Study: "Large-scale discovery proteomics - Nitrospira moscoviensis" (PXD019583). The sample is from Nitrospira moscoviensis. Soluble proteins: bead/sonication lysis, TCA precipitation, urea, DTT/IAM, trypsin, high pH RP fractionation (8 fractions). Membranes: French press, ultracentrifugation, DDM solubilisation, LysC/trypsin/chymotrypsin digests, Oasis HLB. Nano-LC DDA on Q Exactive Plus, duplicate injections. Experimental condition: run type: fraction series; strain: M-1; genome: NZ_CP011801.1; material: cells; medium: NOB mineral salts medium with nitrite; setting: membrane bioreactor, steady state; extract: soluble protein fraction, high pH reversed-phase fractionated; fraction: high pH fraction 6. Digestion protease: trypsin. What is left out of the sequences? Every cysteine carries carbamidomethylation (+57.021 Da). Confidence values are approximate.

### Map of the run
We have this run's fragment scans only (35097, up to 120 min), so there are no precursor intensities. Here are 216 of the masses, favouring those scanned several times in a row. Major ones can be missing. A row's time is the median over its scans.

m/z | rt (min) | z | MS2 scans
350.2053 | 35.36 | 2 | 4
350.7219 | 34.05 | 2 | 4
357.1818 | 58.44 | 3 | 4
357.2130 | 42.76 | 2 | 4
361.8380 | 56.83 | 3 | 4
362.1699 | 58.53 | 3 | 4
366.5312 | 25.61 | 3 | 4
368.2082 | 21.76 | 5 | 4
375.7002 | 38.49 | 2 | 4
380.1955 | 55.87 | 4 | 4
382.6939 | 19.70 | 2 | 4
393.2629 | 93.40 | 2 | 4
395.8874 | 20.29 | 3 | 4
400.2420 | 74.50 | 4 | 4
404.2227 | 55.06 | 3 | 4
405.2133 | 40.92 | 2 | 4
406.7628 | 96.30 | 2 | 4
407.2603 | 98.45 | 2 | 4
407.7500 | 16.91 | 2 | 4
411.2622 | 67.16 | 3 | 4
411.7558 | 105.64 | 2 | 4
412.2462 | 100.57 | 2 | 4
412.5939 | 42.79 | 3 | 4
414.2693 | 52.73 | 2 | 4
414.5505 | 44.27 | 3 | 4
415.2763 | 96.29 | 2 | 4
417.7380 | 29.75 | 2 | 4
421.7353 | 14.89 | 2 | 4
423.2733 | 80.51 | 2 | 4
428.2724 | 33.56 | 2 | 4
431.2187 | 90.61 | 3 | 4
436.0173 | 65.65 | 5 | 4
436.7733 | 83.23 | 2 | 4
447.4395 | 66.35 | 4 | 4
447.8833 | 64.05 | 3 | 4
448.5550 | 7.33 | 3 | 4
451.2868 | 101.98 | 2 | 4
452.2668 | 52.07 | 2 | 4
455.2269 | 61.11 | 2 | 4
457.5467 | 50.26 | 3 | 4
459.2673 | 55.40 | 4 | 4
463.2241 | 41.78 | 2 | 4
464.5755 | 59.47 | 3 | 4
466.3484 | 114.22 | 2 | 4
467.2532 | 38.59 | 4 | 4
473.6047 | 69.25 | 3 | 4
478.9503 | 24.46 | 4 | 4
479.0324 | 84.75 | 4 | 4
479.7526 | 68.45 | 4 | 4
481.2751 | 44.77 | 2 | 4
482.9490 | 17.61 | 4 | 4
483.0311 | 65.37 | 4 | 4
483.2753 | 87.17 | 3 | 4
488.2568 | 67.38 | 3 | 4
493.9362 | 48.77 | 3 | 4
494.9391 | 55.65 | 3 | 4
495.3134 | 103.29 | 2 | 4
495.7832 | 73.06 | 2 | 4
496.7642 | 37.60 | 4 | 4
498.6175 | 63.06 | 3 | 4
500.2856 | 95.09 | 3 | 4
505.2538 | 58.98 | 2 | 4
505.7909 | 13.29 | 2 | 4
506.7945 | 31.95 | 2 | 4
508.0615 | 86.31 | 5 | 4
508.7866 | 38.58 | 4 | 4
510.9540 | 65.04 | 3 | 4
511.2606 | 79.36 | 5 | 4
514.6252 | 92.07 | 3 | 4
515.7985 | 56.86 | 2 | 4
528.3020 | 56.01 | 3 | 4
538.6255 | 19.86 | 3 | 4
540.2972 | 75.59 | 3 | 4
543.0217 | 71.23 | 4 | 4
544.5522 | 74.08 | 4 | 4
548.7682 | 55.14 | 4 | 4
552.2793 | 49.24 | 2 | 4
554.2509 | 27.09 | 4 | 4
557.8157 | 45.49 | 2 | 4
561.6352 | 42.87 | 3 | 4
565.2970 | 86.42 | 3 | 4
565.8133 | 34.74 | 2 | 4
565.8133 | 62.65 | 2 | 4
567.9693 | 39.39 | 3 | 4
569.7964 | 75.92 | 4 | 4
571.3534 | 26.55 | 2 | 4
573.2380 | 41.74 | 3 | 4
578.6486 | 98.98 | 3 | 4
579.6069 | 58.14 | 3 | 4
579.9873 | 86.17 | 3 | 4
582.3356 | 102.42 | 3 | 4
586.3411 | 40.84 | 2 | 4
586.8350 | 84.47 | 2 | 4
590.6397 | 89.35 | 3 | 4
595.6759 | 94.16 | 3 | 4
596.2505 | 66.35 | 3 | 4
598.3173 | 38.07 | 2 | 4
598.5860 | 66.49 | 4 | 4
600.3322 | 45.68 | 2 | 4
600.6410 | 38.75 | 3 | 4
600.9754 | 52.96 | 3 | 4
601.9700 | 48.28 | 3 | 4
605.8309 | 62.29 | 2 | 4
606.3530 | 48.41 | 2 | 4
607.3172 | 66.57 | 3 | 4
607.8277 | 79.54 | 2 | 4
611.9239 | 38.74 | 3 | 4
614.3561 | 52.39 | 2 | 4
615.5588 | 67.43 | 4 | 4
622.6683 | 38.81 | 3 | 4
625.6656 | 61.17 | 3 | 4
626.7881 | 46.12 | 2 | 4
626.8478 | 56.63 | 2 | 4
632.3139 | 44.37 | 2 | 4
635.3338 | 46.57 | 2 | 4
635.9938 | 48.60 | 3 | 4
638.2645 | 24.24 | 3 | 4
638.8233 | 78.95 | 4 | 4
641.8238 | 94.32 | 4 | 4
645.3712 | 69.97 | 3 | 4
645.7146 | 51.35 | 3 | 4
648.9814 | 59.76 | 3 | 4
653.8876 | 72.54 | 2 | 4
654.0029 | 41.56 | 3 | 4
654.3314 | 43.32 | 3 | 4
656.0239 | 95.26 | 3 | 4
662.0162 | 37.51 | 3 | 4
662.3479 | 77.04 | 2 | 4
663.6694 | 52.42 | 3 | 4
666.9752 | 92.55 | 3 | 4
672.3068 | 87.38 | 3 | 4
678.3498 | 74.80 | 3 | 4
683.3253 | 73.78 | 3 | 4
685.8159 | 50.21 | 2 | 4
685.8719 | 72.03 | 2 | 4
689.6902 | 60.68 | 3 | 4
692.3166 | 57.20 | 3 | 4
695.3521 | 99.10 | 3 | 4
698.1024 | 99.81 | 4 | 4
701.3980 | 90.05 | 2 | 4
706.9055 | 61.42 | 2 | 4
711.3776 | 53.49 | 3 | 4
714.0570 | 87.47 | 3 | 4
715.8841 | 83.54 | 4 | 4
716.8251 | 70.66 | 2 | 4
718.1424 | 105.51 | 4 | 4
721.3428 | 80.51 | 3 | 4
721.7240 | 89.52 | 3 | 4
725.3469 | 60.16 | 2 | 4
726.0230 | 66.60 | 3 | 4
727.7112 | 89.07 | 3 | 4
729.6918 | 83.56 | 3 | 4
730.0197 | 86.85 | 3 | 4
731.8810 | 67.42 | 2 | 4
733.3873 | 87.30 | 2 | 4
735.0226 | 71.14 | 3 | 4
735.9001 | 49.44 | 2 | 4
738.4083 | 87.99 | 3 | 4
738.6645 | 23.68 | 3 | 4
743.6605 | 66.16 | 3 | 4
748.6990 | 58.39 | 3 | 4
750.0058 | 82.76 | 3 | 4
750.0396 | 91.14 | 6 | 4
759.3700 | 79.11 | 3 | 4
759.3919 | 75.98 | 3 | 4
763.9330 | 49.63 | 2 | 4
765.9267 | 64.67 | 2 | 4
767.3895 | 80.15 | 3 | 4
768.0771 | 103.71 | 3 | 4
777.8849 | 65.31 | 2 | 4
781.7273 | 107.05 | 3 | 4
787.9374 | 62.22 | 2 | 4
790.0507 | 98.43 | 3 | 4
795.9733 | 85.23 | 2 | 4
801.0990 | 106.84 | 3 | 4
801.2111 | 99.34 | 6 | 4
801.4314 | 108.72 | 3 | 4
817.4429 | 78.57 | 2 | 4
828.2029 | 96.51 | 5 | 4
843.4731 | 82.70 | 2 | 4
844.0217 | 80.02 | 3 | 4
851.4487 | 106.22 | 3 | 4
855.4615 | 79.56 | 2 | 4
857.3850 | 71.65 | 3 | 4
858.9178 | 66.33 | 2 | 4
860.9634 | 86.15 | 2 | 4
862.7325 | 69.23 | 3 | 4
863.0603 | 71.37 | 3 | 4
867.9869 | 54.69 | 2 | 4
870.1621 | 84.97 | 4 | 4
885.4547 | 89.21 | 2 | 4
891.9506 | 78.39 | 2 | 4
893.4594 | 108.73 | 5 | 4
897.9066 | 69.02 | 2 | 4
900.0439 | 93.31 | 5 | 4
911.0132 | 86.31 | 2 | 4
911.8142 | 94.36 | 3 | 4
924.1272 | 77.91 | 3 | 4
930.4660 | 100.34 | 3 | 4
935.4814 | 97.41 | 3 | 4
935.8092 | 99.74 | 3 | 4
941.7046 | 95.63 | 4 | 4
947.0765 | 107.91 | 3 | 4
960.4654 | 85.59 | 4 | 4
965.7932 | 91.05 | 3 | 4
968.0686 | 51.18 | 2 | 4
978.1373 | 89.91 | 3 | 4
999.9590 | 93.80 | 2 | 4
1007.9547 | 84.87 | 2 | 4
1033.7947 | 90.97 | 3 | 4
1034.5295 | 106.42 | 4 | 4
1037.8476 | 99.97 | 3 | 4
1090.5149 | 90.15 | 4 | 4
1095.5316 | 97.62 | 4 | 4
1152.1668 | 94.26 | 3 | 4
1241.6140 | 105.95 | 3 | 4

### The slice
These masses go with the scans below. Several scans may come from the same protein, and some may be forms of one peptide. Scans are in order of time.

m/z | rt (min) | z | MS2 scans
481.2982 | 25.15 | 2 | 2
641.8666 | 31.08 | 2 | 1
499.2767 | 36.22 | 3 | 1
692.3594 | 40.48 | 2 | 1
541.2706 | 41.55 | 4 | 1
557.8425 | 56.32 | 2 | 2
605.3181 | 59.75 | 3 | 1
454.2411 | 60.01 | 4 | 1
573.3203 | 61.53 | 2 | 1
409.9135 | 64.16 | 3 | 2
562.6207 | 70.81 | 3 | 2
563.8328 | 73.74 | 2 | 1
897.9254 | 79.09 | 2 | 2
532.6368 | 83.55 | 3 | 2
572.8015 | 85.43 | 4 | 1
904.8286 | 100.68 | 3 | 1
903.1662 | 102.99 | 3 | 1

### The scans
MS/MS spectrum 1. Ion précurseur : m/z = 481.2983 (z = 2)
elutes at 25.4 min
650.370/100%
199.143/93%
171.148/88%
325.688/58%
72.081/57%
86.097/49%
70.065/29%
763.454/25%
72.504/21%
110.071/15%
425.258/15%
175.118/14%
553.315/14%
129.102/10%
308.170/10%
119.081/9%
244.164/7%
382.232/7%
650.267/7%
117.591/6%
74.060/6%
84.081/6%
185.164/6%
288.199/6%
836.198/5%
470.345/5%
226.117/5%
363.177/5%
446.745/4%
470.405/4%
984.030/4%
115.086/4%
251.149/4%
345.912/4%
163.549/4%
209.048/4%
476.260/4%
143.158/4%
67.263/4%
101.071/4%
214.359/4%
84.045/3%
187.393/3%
Plausible peptides:
1. VVLPQHLR: 0.99
Assignments:
y1	175.12
y2	288.20
y3	425.26
y4	553.32
y5	650.37
y5^2	325.69
y6	763.45
y6^2	382.23
b2	199.14
a2	171.15
internal-PQ	226.12
internal-HL	251.15
internal-PQH	363.18
internal-LPQH	476.26
imm(P)	70.07
imm(V)	72.08
imm(Q-NH3)	84.05
imm(L/I)	86.10
imm(Q)	101.07
imm(H)	110.07

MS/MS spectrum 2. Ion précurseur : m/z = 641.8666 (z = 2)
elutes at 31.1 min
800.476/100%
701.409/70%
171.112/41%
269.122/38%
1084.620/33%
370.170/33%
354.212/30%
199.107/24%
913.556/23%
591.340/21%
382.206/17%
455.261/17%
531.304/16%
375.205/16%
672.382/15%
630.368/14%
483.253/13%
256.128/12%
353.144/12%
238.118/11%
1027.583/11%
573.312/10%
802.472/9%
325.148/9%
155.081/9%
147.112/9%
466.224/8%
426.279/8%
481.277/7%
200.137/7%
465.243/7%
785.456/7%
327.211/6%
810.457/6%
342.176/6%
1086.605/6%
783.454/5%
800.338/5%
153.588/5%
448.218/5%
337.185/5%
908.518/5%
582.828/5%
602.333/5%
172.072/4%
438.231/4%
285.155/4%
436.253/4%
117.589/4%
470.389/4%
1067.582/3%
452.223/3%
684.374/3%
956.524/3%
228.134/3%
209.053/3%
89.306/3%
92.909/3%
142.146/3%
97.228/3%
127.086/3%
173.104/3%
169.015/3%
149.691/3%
Plausible peptides:
1. TPGNIVAVRPMK: 0.99
Assignments:
y1	147.11
y3	375.21
y4	531.30
y5	630.37
y6	701.41
y7	800.48
y8	913.56
y10	1084.62
y11^2	591.34
b2	199.11
b3	256.13
b4	370.17
b5	483.25
b9	908.52
y7-NH3	783.45
y11-NH3^2	582.83
b3-H2O	238.12
b4-NH3	353.14
b5-H2O	465.24
b5-NH3	466.22
a2	171.11
a3	228.13
a4	342.18
a5	455.26
internal-PG-CO	127.09
internal-PG	155.08
internal-GN	172.07
internal-PGN	269.12
internal-GNI	285.16
internal-AVR	327.21
internal-PGNI	382.21
internal-VAVR	426.28
internal-PGNIV	481.28

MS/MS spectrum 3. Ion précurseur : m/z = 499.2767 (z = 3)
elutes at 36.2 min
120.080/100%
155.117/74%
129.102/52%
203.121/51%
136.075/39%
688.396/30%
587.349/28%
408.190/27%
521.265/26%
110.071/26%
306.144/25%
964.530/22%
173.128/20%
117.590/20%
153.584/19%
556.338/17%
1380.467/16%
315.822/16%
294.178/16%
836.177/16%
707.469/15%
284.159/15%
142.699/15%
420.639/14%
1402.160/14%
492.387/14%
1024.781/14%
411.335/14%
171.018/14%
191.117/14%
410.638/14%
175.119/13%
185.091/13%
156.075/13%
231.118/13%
Plausible peptides:
1. VMTSIYLTPSQKK: 0.90
Assignments:
y5	587.35
y5^2	294.18
y6	688.40
b2	231.12
y1-H2O	129.10
a2	203.12
imm(Y)	136.08

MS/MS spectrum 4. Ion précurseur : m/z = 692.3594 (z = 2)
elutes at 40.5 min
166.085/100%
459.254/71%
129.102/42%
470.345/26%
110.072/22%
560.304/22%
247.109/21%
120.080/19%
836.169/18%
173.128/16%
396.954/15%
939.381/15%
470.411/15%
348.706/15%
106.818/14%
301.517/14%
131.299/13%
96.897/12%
Plausible peptides:
1. VM(ox)TSIYLTPSQK: 0.90
Assignments:
y4	459.25
y5	560.30
b2	247.11
y1-H2O	129.10

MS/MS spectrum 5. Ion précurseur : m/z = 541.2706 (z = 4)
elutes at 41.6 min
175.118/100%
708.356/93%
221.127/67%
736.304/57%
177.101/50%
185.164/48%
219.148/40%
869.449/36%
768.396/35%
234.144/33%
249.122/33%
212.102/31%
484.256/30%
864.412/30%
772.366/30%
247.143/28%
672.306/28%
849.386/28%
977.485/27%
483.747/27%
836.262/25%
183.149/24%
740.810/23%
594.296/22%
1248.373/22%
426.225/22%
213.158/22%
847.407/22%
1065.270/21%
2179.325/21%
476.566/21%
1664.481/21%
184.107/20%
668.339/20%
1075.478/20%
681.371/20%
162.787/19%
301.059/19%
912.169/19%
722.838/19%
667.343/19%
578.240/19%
Plausible peptides:
1. GTTFVIVTHNDKLSAQCDR: 0.90
Assignments:
y1	175.12
y4	578.24
y6	736.30
y7	849.39
y8	977.49
y11^2	672.31
y12^2	722.84
y13^2	772.37
y9-NH3	1075.48
y15-H2O^2	869.45

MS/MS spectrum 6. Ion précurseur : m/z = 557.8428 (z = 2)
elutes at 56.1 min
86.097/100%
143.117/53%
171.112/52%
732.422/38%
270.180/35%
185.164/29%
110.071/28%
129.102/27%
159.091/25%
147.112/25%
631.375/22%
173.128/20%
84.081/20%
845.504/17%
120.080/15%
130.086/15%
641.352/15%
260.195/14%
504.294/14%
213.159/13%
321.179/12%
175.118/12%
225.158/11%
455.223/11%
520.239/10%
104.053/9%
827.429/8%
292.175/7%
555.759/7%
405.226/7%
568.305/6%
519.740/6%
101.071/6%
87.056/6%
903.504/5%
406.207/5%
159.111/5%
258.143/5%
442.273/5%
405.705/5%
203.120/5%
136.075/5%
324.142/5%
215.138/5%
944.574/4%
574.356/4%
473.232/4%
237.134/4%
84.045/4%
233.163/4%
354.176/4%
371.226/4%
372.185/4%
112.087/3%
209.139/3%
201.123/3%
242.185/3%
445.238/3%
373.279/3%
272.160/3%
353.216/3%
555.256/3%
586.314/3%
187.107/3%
Plausible peptides:
1. GIVLTGGGSLLK: 0.99
Assignments:
y1	147.11
y2	260.20
y3	373.28
y6	574.36
y7	631.38
y8	732.42
y9	845.50
y10	944.57
b2	171.11
b3	270.18
y1-H2O	129.10
y1-NH3	130.09
a2	143.12
a3	242.19
internal-SL-CO	173.13
internal-IV-CO	185.16
internal-SL	201.12
internal-IV	213.16
internal-LT	215.14
internal-GSL	258.14
internal-LTG	272.16
internal-VLTG	371.23
imm(K-NH3)	84.08
imm(L/I)	86.10
Likely interfering peptide: DGIWHVVMR (2+, m/z 556.79): y1 175.12, y3 405.23, y4 504.29, y5 641.35, y6 827.43

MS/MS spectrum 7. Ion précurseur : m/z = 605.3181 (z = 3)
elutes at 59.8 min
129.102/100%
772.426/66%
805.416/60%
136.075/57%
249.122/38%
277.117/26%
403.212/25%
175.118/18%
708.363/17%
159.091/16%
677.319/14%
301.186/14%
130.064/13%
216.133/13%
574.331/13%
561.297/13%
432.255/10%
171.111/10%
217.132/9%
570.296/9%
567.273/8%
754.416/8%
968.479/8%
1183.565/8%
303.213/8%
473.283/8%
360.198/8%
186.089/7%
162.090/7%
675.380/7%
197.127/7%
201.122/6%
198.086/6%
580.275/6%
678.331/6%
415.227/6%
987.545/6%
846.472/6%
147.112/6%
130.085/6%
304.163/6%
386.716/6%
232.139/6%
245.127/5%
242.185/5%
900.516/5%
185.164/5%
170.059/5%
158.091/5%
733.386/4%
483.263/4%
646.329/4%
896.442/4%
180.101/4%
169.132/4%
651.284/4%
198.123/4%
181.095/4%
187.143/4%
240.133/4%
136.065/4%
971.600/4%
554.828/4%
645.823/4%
Plausible peptides:
1. IKFEIGSAYPFEERK: 0.99
Assignments:
y1	147.11
y2	303.21
y3	432.26
y4	561.30
y5	708.36
y6	805.42
y6^2	403.21
y7	968.48
y10	1183.57
b2	242.19
b8	846.47
y1-H2O	129.10
y1-NH3	130.09
y3-NH3	415.23
imm(Y)	136.08

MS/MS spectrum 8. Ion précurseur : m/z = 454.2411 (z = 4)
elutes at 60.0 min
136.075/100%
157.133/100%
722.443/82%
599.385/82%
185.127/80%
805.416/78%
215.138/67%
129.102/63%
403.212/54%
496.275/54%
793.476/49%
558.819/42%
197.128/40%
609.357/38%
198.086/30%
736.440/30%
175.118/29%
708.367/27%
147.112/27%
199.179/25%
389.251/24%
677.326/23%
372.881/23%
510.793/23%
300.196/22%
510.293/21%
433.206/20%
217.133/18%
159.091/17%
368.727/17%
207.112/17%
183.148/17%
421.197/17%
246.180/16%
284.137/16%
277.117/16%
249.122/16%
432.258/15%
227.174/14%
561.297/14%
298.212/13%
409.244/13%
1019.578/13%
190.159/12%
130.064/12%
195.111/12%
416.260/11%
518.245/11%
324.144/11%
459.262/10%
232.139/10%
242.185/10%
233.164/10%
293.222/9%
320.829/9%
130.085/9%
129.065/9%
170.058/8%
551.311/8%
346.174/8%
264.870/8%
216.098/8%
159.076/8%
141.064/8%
The same neutral mass as scan 7, at another charge and at about the same time. Recurring here: that scan's b2, y1, y3, y4, y5, y6 and y6^2.
Plausible peptides:
1. IKFEIGSAYPFEERK: 0.99
Assignments:
y1	147.11
y3	432.26
y4	561.30
y5	708.37
y6	805.42
y6^2	403.21
b2	242.19
b3	389.25
y1-H2O	129.10
y1-NH3	130.09
y5-NH3^2	346.17
internal-GSA-H2O	198.09
internal-GSA	216.10
imm(Y)	136.08

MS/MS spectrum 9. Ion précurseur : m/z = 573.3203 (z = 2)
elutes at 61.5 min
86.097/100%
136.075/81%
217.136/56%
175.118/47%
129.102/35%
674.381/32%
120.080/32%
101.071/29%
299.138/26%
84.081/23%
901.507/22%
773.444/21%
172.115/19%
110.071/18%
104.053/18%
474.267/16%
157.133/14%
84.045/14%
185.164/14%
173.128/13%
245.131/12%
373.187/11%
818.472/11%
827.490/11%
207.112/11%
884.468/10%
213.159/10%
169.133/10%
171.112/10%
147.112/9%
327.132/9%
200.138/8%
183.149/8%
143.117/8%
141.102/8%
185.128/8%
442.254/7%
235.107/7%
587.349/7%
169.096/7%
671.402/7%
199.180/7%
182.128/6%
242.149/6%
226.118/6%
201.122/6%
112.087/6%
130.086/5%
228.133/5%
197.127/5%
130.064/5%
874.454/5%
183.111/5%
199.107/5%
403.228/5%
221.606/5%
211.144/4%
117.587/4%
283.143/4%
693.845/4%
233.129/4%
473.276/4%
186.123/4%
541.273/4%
Plausible peptides:
1. MIQVSLALDR: 0.99
Assignments:
y1	175.12
y3	403.23
y4	474.27
y5	587.35
y6	674.38
y7	773.44
y8	901.51
b2	245.13
b3	373.19
y8-H2O^2	442.25
b5-H2O	541.27
a2	217.14
imm(Q-NH3)	84.05
imm(L/I)	86.10
imm(Q)	101.07
imm(M)	104.05
imm(R-NH3)	112.09

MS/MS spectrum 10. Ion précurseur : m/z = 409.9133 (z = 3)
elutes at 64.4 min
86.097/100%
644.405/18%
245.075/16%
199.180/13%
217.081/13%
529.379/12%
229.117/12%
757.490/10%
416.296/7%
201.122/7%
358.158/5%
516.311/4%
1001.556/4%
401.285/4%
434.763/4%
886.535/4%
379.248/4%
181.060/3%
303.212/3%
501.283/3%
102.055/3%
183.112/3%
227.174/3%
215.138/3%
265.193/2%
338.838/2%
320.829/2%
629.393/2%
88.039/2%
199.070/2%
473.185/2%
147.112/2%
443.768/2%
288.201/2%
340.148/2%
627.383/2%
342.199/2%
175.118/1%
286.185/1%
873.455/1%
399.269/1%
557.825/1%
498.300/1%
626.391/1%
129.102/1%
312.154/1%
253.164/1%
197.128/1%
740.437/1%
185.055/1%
Plausible peptides:
1. ILDELDLLRK: 0.99
Assignments:
y1	147.11
y2	303.21
y3	416.30
y4	529.38
y4^2	265.19
y5	644.41
y6	757.49
y6^2	379.25
y7	886.54
y7^2	443.77
y8	1001.56
y8^2	501.28
y9^2	557.83
b2	227.17
b3	342.20
y1-H2O	129.10
y2-NH3	286.19
y3-NH3	399.27
y5-H2O	626.39
y5-NH3	627.38
y7-H2O^2	434.76
a2	199.18
internal-LD-CO	201.12
internal-DE-CO	217.08
internal-LD	229.12
internal-DE	245.08
internal-LDE-H2O	340.15
internal-LDE	358.16
internal-DELD	473.19
internal-DLLR	498.30
imm(L/I)	86.10
imm(D)	88.04
imm(E)	102.06

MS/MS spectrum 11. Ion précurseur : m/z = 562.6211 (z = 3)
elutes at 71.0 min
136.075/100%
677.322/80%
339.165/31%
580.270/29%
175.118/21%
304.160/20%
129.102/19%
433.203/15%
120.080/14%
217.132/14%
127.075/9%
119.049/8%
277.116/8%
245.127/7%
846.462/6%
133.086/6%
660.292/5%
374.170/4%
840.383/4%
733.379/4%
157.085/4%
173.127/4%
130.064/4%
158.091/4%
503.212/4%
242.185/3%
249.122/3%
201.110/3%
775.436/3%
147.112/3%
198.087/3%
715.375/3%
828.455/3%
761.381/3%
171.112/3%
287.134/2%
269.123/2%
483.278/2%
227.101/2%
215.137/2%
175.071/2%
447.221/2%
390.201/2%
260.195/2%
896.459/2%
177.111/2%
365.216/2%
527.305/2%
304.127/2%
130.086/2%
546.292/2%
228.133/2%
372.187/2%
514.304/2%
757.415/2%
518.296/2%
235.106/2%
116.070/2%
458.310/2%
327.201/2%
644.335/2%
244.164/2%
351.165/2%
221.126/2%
Relative to scan 7, the neutral mass is about 128.09 Da lighter. The peaks in common include scan 7's b2 and b8. Moved by the same mass: scan 7's y2 to 175.12 (y1 here), y3 to 304.16 (y2 here), y4 to 433.20 (y3 here), y5 to 580.27 (y4 here), y6 to 677.32 (y5 here).
Plausible peptides:
1. IKFEIGSAYPFEER: 0.99
Assignments:
y1	175.12
y2	304.16
y3	433.20
y4	580.27
y5	677.32
y5^2	339.17
y6	840.38
b2	242.19
b4	518.30
b7	775.44
b8	846.46
y1-NH3	158.09
y2-NH3	287.13
y5-NH3	660.29
b7-H2O	757.42
b8-H2O	828.46
internal-IG	171.11
internal-PF-CO	217.13
internal-AY	235.11
internal-PF	245.13
internal-FE-CO	249.12
internal-FE	277.12
internal-FEI-H2O	372.19
internal-PFE	374.17
internal-FEI	390.20
internal-FEIG	447.22
internal-PFEE	503.21
imm(F)	120.08
imm(Y)	136.08

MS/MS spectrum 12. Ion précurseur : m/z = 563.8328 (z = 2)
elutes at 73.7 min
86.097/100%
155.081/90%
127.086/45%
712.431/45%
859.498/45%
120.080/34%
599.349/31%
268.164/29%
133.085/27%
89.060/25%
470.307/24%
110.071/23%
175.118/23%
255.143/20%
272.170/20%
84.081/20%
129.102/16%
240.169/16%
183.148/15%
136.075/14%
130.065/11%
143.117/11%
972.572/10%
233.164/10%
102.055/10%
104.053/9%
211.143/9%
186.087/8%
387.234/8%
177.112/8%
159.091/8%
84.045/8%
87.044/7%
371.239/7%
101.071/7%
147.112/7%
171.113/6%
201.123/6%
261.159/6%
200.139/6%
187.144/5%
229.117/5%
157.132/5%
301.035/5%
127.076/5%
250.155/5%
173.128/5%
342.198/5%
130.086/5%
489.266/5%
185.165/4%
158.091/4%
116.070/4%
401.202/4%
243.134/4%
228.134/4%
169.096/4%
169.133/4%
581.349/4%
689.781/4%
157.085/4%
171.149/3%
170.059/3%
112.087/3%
Plausible peptides:
1. GPLFLEVVPR: 0.99
Assignments:
y1	175.12
y2	272.17
y3	371.24
y4	470.31
y5	599.35
y6	712.43
y7	859.50
b2	155.08
b3	268.16
y1-NH3	158.09
y2-NH3	255.14
b3-H2O	250.16
a2	127.09
a3	240.17
internal-PL-CO	183.15
internal-EV-CO	201.12
internal-PL	211.14
internal-EV	229.12
internal-LF-CO	233.16
internal-LE	243.13
internal-LF	261.16
internal-LEV	342.20
internal-FLEV	489.27
imm(E-H2O)	84.05
imm(L/I)	86.10
imm(E)	102.06
imm(R-NH3)	112.09
imm(F)	120.08

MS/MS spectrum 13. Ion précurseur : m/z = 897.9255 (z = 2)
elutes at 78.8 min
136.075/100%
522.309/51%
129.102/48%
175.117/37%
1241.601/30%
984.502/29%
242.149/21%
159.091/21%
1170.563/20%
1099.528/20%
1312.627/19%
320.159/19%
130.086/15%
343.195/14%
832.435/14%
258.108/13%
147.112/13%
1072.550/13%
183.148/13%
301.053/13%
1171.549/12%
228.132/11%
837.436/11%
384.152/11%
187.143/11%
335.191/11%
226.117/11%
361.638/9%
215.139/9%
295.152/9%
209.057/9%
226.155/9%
Plausible peptides:
1. VGYYAAADFWEPLHR: 0.99
Assignments:
y1	175.12
y4	522.31
y6	837.44
y7	984.50
y8	1099.53
y9	1170.56
y10	1241.60
y11	1312.63
b3	320.16
y2-NH3	295.15
a2	129.10
internal-AAD	258.11
internal-GYY	384.15
imm(Y)	136.08
imm(W)	159.09

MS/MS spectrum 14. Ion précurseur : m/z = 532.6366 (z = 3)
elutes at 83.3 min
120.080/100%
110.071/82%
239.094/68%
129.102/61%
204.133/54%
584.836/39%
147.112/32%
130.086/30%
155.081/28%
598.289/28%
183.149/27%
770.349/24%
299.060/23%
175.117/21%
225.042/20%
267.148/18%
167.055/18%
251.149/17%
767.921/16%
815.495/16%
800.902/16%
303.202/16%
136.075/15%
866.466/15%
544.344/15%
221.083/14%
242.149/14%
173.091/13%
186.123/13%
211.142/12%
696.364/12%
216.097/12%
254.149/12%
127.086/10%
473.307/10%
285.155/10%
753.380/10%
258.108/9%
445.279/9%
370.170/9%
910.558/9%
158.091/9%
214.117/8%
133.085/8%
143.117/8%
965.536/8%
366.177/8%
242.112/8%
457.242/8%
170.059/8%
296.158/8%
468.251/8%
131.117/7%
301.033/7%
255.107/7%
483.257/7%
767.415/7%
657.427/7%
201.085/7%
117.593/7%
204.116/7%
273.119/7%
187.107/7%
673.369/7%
Plausible peptides:
1. EALQEPIGTIVNAIK: 0.90
Assignments:
y1	147.11
y4	445.28
y5	544.34
y6	657.43
y8	815.50
b2	201.09
y1-H2O	129.10
y1-NH3	130.09
b3-H2O	296.16
a2	173.09

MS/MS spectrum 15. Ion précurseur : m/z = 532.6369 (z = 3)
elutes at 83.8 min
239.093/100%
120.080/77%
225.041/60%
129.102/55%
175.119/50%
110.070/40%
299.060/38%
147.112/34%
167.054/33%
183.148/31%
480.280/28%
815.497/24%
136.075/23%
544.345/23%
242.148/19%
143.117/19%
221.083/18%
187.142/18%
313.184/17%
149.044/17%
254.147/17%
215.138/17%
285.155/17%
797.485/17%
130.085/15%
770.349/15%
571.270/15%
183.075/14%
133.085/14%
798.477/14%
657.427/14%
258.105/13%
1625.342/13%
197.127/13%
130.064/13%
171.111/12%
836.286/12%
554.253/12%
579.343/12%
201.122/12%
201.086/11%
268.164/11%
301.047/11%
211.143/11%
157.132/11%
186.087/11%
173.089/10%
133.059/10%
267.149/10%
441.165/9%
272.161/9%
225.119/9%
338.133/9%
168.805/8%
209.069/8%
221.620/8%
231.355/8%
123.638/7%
Same precursor as scan 14. The peaks in common include that scan's b2, y1, y5, y6 and y8.
Plausible peptides:
1. EALQEPIGTIVNAIK: 0.90
Assignments:
y1	147.11
y5	544.35
y6	657.43
y8	815.50
b2	201.09
b5	571.27
y1-H2O	129.10
y1-NH3	130.09
y8-H2O	797.49
y8-NH3	798.48
b2-H2O	183.08
a2	173.09

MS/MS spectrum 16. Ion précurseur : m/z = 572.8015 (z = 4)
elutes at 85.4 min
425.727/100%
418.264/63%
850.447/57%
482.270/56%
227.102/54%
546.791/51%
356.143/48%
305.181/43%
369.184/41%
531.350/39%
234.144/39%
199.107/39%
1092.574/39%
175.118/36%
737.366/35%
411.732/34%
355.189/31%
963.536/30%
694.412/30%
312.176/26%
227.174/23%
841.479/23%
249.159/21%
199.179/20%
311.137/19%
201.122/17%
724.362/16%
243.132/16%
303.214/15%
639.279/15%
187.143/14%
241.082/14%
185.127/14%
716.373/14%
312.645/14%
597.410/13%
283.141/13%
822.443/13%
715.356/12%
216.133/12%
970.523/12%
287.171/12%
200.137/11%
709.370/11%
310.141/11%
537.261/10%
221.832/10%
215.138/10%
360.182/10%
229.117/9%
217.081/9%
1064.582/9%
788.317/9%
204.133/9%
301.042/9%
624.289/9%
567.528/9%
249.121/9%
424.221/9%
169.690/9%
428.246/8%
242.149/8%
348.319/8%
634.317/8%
Plausible peptides:
1. HRQDSLLLEPEEFYILASK: 0.99
Assignments:
y2	234.14
y3	305.18
y4	418.26
y5	531.35
y6	694.41
y7	841.48
y8	970.52
b5	624.29
b5^2	312.65
b6	737.37
b6^2	369.18
b7	850.45
b7^2	425.73
b8	963.54
b8^2	482.27
b9	1092.57
b9^2	546.79
b12^2	724.36
y2-H2O	216.13
y3-H2O	287.17
y4-NH3^2	201.12
b6-H2O^2	360.18
b12-H2O^2	715.36
a6	709.37
a9	1064.58
internal-LA	185.13
internal-EP-CO	199.11
internal-LL-CO	199.18
internal-LE-CO	215.14
internal-EP	227.10
internal-LL	227.17
internal-LE	243.13
internal-FY-CO	283.14
internal-FY	311.14
internal-EPE	356.14
internal-FYI	424.22

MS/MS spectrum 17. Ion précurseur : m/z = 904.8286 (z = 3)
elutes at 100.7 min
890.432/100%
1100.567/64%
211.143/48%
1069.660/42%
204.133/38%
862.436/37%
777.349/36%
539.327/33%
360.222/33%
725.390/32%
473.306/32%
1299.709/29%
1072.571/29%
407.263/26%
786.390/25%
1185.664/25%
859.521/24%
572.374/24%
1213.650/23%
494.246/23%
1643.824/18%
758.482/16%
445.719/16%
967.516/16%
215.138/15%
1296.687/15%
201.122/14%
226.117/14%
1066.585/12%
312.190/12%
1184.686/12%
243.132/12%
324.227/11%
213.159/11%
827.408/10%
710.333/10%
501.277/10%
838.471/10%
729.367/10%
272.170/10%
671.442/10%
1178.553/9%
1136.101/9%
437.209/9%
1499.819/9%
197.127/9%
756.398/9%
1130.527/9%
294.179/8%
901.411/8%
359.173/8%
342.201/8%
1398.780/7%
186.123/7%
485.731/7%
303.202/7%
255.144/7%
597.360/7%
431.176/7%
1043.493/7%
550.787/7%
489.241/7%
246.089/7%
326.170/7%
Plausible peptides:
1. FREETNLPIITVDDPLTSVVLGVGK: 0.99
Assignments:
y2	204.13
y3	303.20
y4	360.22
y5	473.31
y6	572.37
y7	671.44
y9	859.52
y11	1069.66
y12	1184.69
y13	1299.71
y14	1398.78
y15	1499.82
b6	777.35
b7	890.43
b7^2	445.72
b8^2	494.25
b9	1100.57
b9^2	550.79
b10	1213.65
b14	1643.82
y2-H2O	186.12
b7-NH3^2	437.21
b8-NH3^2	485.73
b11-H2O	1296.69
a7	862.44
a9	1072.57
a10	1185.66
internal-IT-H2O	197.13
internal-TV	201.12
internal-LP	211.14
internal-VL	213.16
internal-IT	215.14
internal-PLT-H2O	294.18
internal-PLT	312.19
internal-LPI	324.23
internal-DPL	326.17
internal-TVDD	431.18
internal-PLTSVV	597.36

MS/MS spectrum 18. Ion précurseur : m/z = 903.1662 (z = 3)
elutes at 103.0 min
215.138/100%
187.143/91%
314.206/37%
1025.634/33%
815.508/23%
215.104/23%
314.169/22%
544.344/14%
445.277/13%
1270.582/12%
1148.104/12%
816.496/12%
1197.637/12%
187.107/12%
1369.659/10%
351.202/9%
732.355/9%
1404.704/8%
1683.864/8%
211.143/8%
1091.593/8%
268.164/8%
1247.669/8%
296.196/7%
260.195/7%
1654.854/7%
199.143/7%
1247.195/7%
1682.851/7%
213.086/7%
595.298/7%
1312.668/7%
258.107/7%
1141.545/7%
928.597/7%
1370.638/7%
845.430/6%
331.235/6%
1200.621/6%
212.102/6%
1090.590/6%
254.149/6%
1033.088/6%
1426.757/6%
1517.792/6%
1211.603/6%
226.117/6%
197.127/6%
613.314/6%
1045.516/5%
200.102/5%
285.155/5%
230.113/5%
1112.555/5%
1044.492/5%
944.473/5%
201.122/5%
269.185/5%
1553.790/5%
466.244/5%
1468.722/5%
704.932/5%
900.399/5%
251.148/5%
Compared with scan 15, the neutral mass is about 1111.59 Da heavier. Recurring here: that scan's y5 and y8. Shifted by that mass: scan 15's b2 to 1312.67 (b12 here), b5 to 1682.85 (b15 here).
Plausible peptides:
1. TLVVDDAEIREALQEPIGTIVNAIK: 0.99
Assignments:
y2	260.20
y3	331.24
y4	445.28
y5	544.34
y8	815.51
y9	928.60
y10	1025.63
y19^2	1033.09
y20^2	1090.59
y21^2	1148.10
y22^2	1197.64
y23^2	1247.20
b2	215.14
b3	314.21
b12	1312.67
b14	1553.79
b15	1682.85
b2-H2O	197.13
b3-H2O	296.20
a2	187.14
a15	1654.85
internal-VD-CO	187.11
internal-VV	199.14
internal-PI	211.14
internal-VD	215.10
internal-QE-CO	230.11
internal-QE	258.11
internal-PIG	268.16
internal-VNA	285.16
internal-VVD	314.17
b15+i	1683.86

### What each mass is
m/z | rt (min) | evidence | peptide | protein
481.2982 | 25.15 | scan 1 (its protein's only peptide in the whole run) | VVLPQHLR | MoaD/ThiS family protein (A0A0K2G8F9) (rests on one peptide)
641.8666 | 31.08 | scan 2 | TPGNIVAVRPMK | mreB
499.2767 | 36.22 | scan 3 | VMTSIYLTPSQKK | Ribbon-helix-helix protein CopG domain-containing protein (A0A0K2GCN0)
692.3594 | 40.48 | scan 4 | VM(ox)TSIYLTPSQK | Ribbon-helix-helix protein CopG domain-containing protein (A0A0K2GCN0)
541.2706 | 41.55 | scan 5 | GTTFVIVTHNDKLSAQCDR | lolD
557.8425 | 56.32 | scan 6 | GIVLTGGGSLLK | mreB
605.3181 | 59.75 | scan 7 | IKFEIGSAYPFEERK | mreB
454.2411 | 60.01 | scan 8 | IKFEIGSAYPFEERK | mreB
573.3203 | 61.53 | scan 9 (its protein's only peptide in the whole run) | MIQVSLALDR | Chemotaxis methyl-accepting receptor HlyB-like 4HB MCP domain-containing protein (A0A0K2GJ58) (rests on one peptide)
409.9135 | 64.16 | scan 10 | ILDELDLLRK | mreB
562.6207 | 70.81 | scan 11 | IKFEIGSAYPFEER | mreB
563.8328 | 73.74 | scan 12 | GPLFLEVVPR | Putative 2-deoxycytidine 5-triphosphate deaminase (A0A0K2GHY9)
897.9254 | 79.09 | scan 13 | VGYYAAADFWEPLHR | Putative 2-deoxycytidine 5-triphosphate deaminase (A0A0K2GHY9)
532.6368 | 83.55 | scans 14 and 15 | EALQEPIGTIVNAIK | mreB
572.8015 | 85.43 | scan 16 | HRQDSLLLEPEEFYILASK | Putative 2-deoxycytidine 5-triphosphate deaminase (A0A0K2GHY9)
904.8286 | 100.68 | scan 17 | FREETNLPIITVDDPLTSVVLGVGK | mreB
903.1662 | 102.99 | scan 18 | TLVVDDAEIREALQEPIGTIVNAIK | mreB

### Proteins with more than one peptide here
- Scans 2, 6, 7, 8, 10, 11, 14, 15, 17 and 18: 8 peptides of Cell shape-determining protein MreB (mreB, A0A0K2G8L5). These scans cover residues 64-75, 215-229, 245-269, 287-298 and 304-338 of its 349 residues.
- Scans 3 and 4: 2 peptides of Ribbon-helix-helix protein CopG domain-containing protein (NITMOv2_1933, A0A0K2GCN0). These scans cover residues 5-17 of its 89 residues.
- Scans 12, 13 and 16: 3 peptides of Putative 2-deoxycytidine 5-triphosphate deaminase (NITMOv2_4080, A0A0K2GHY9). These scans cover residues 145-154 and 247-280 of its 384 residues.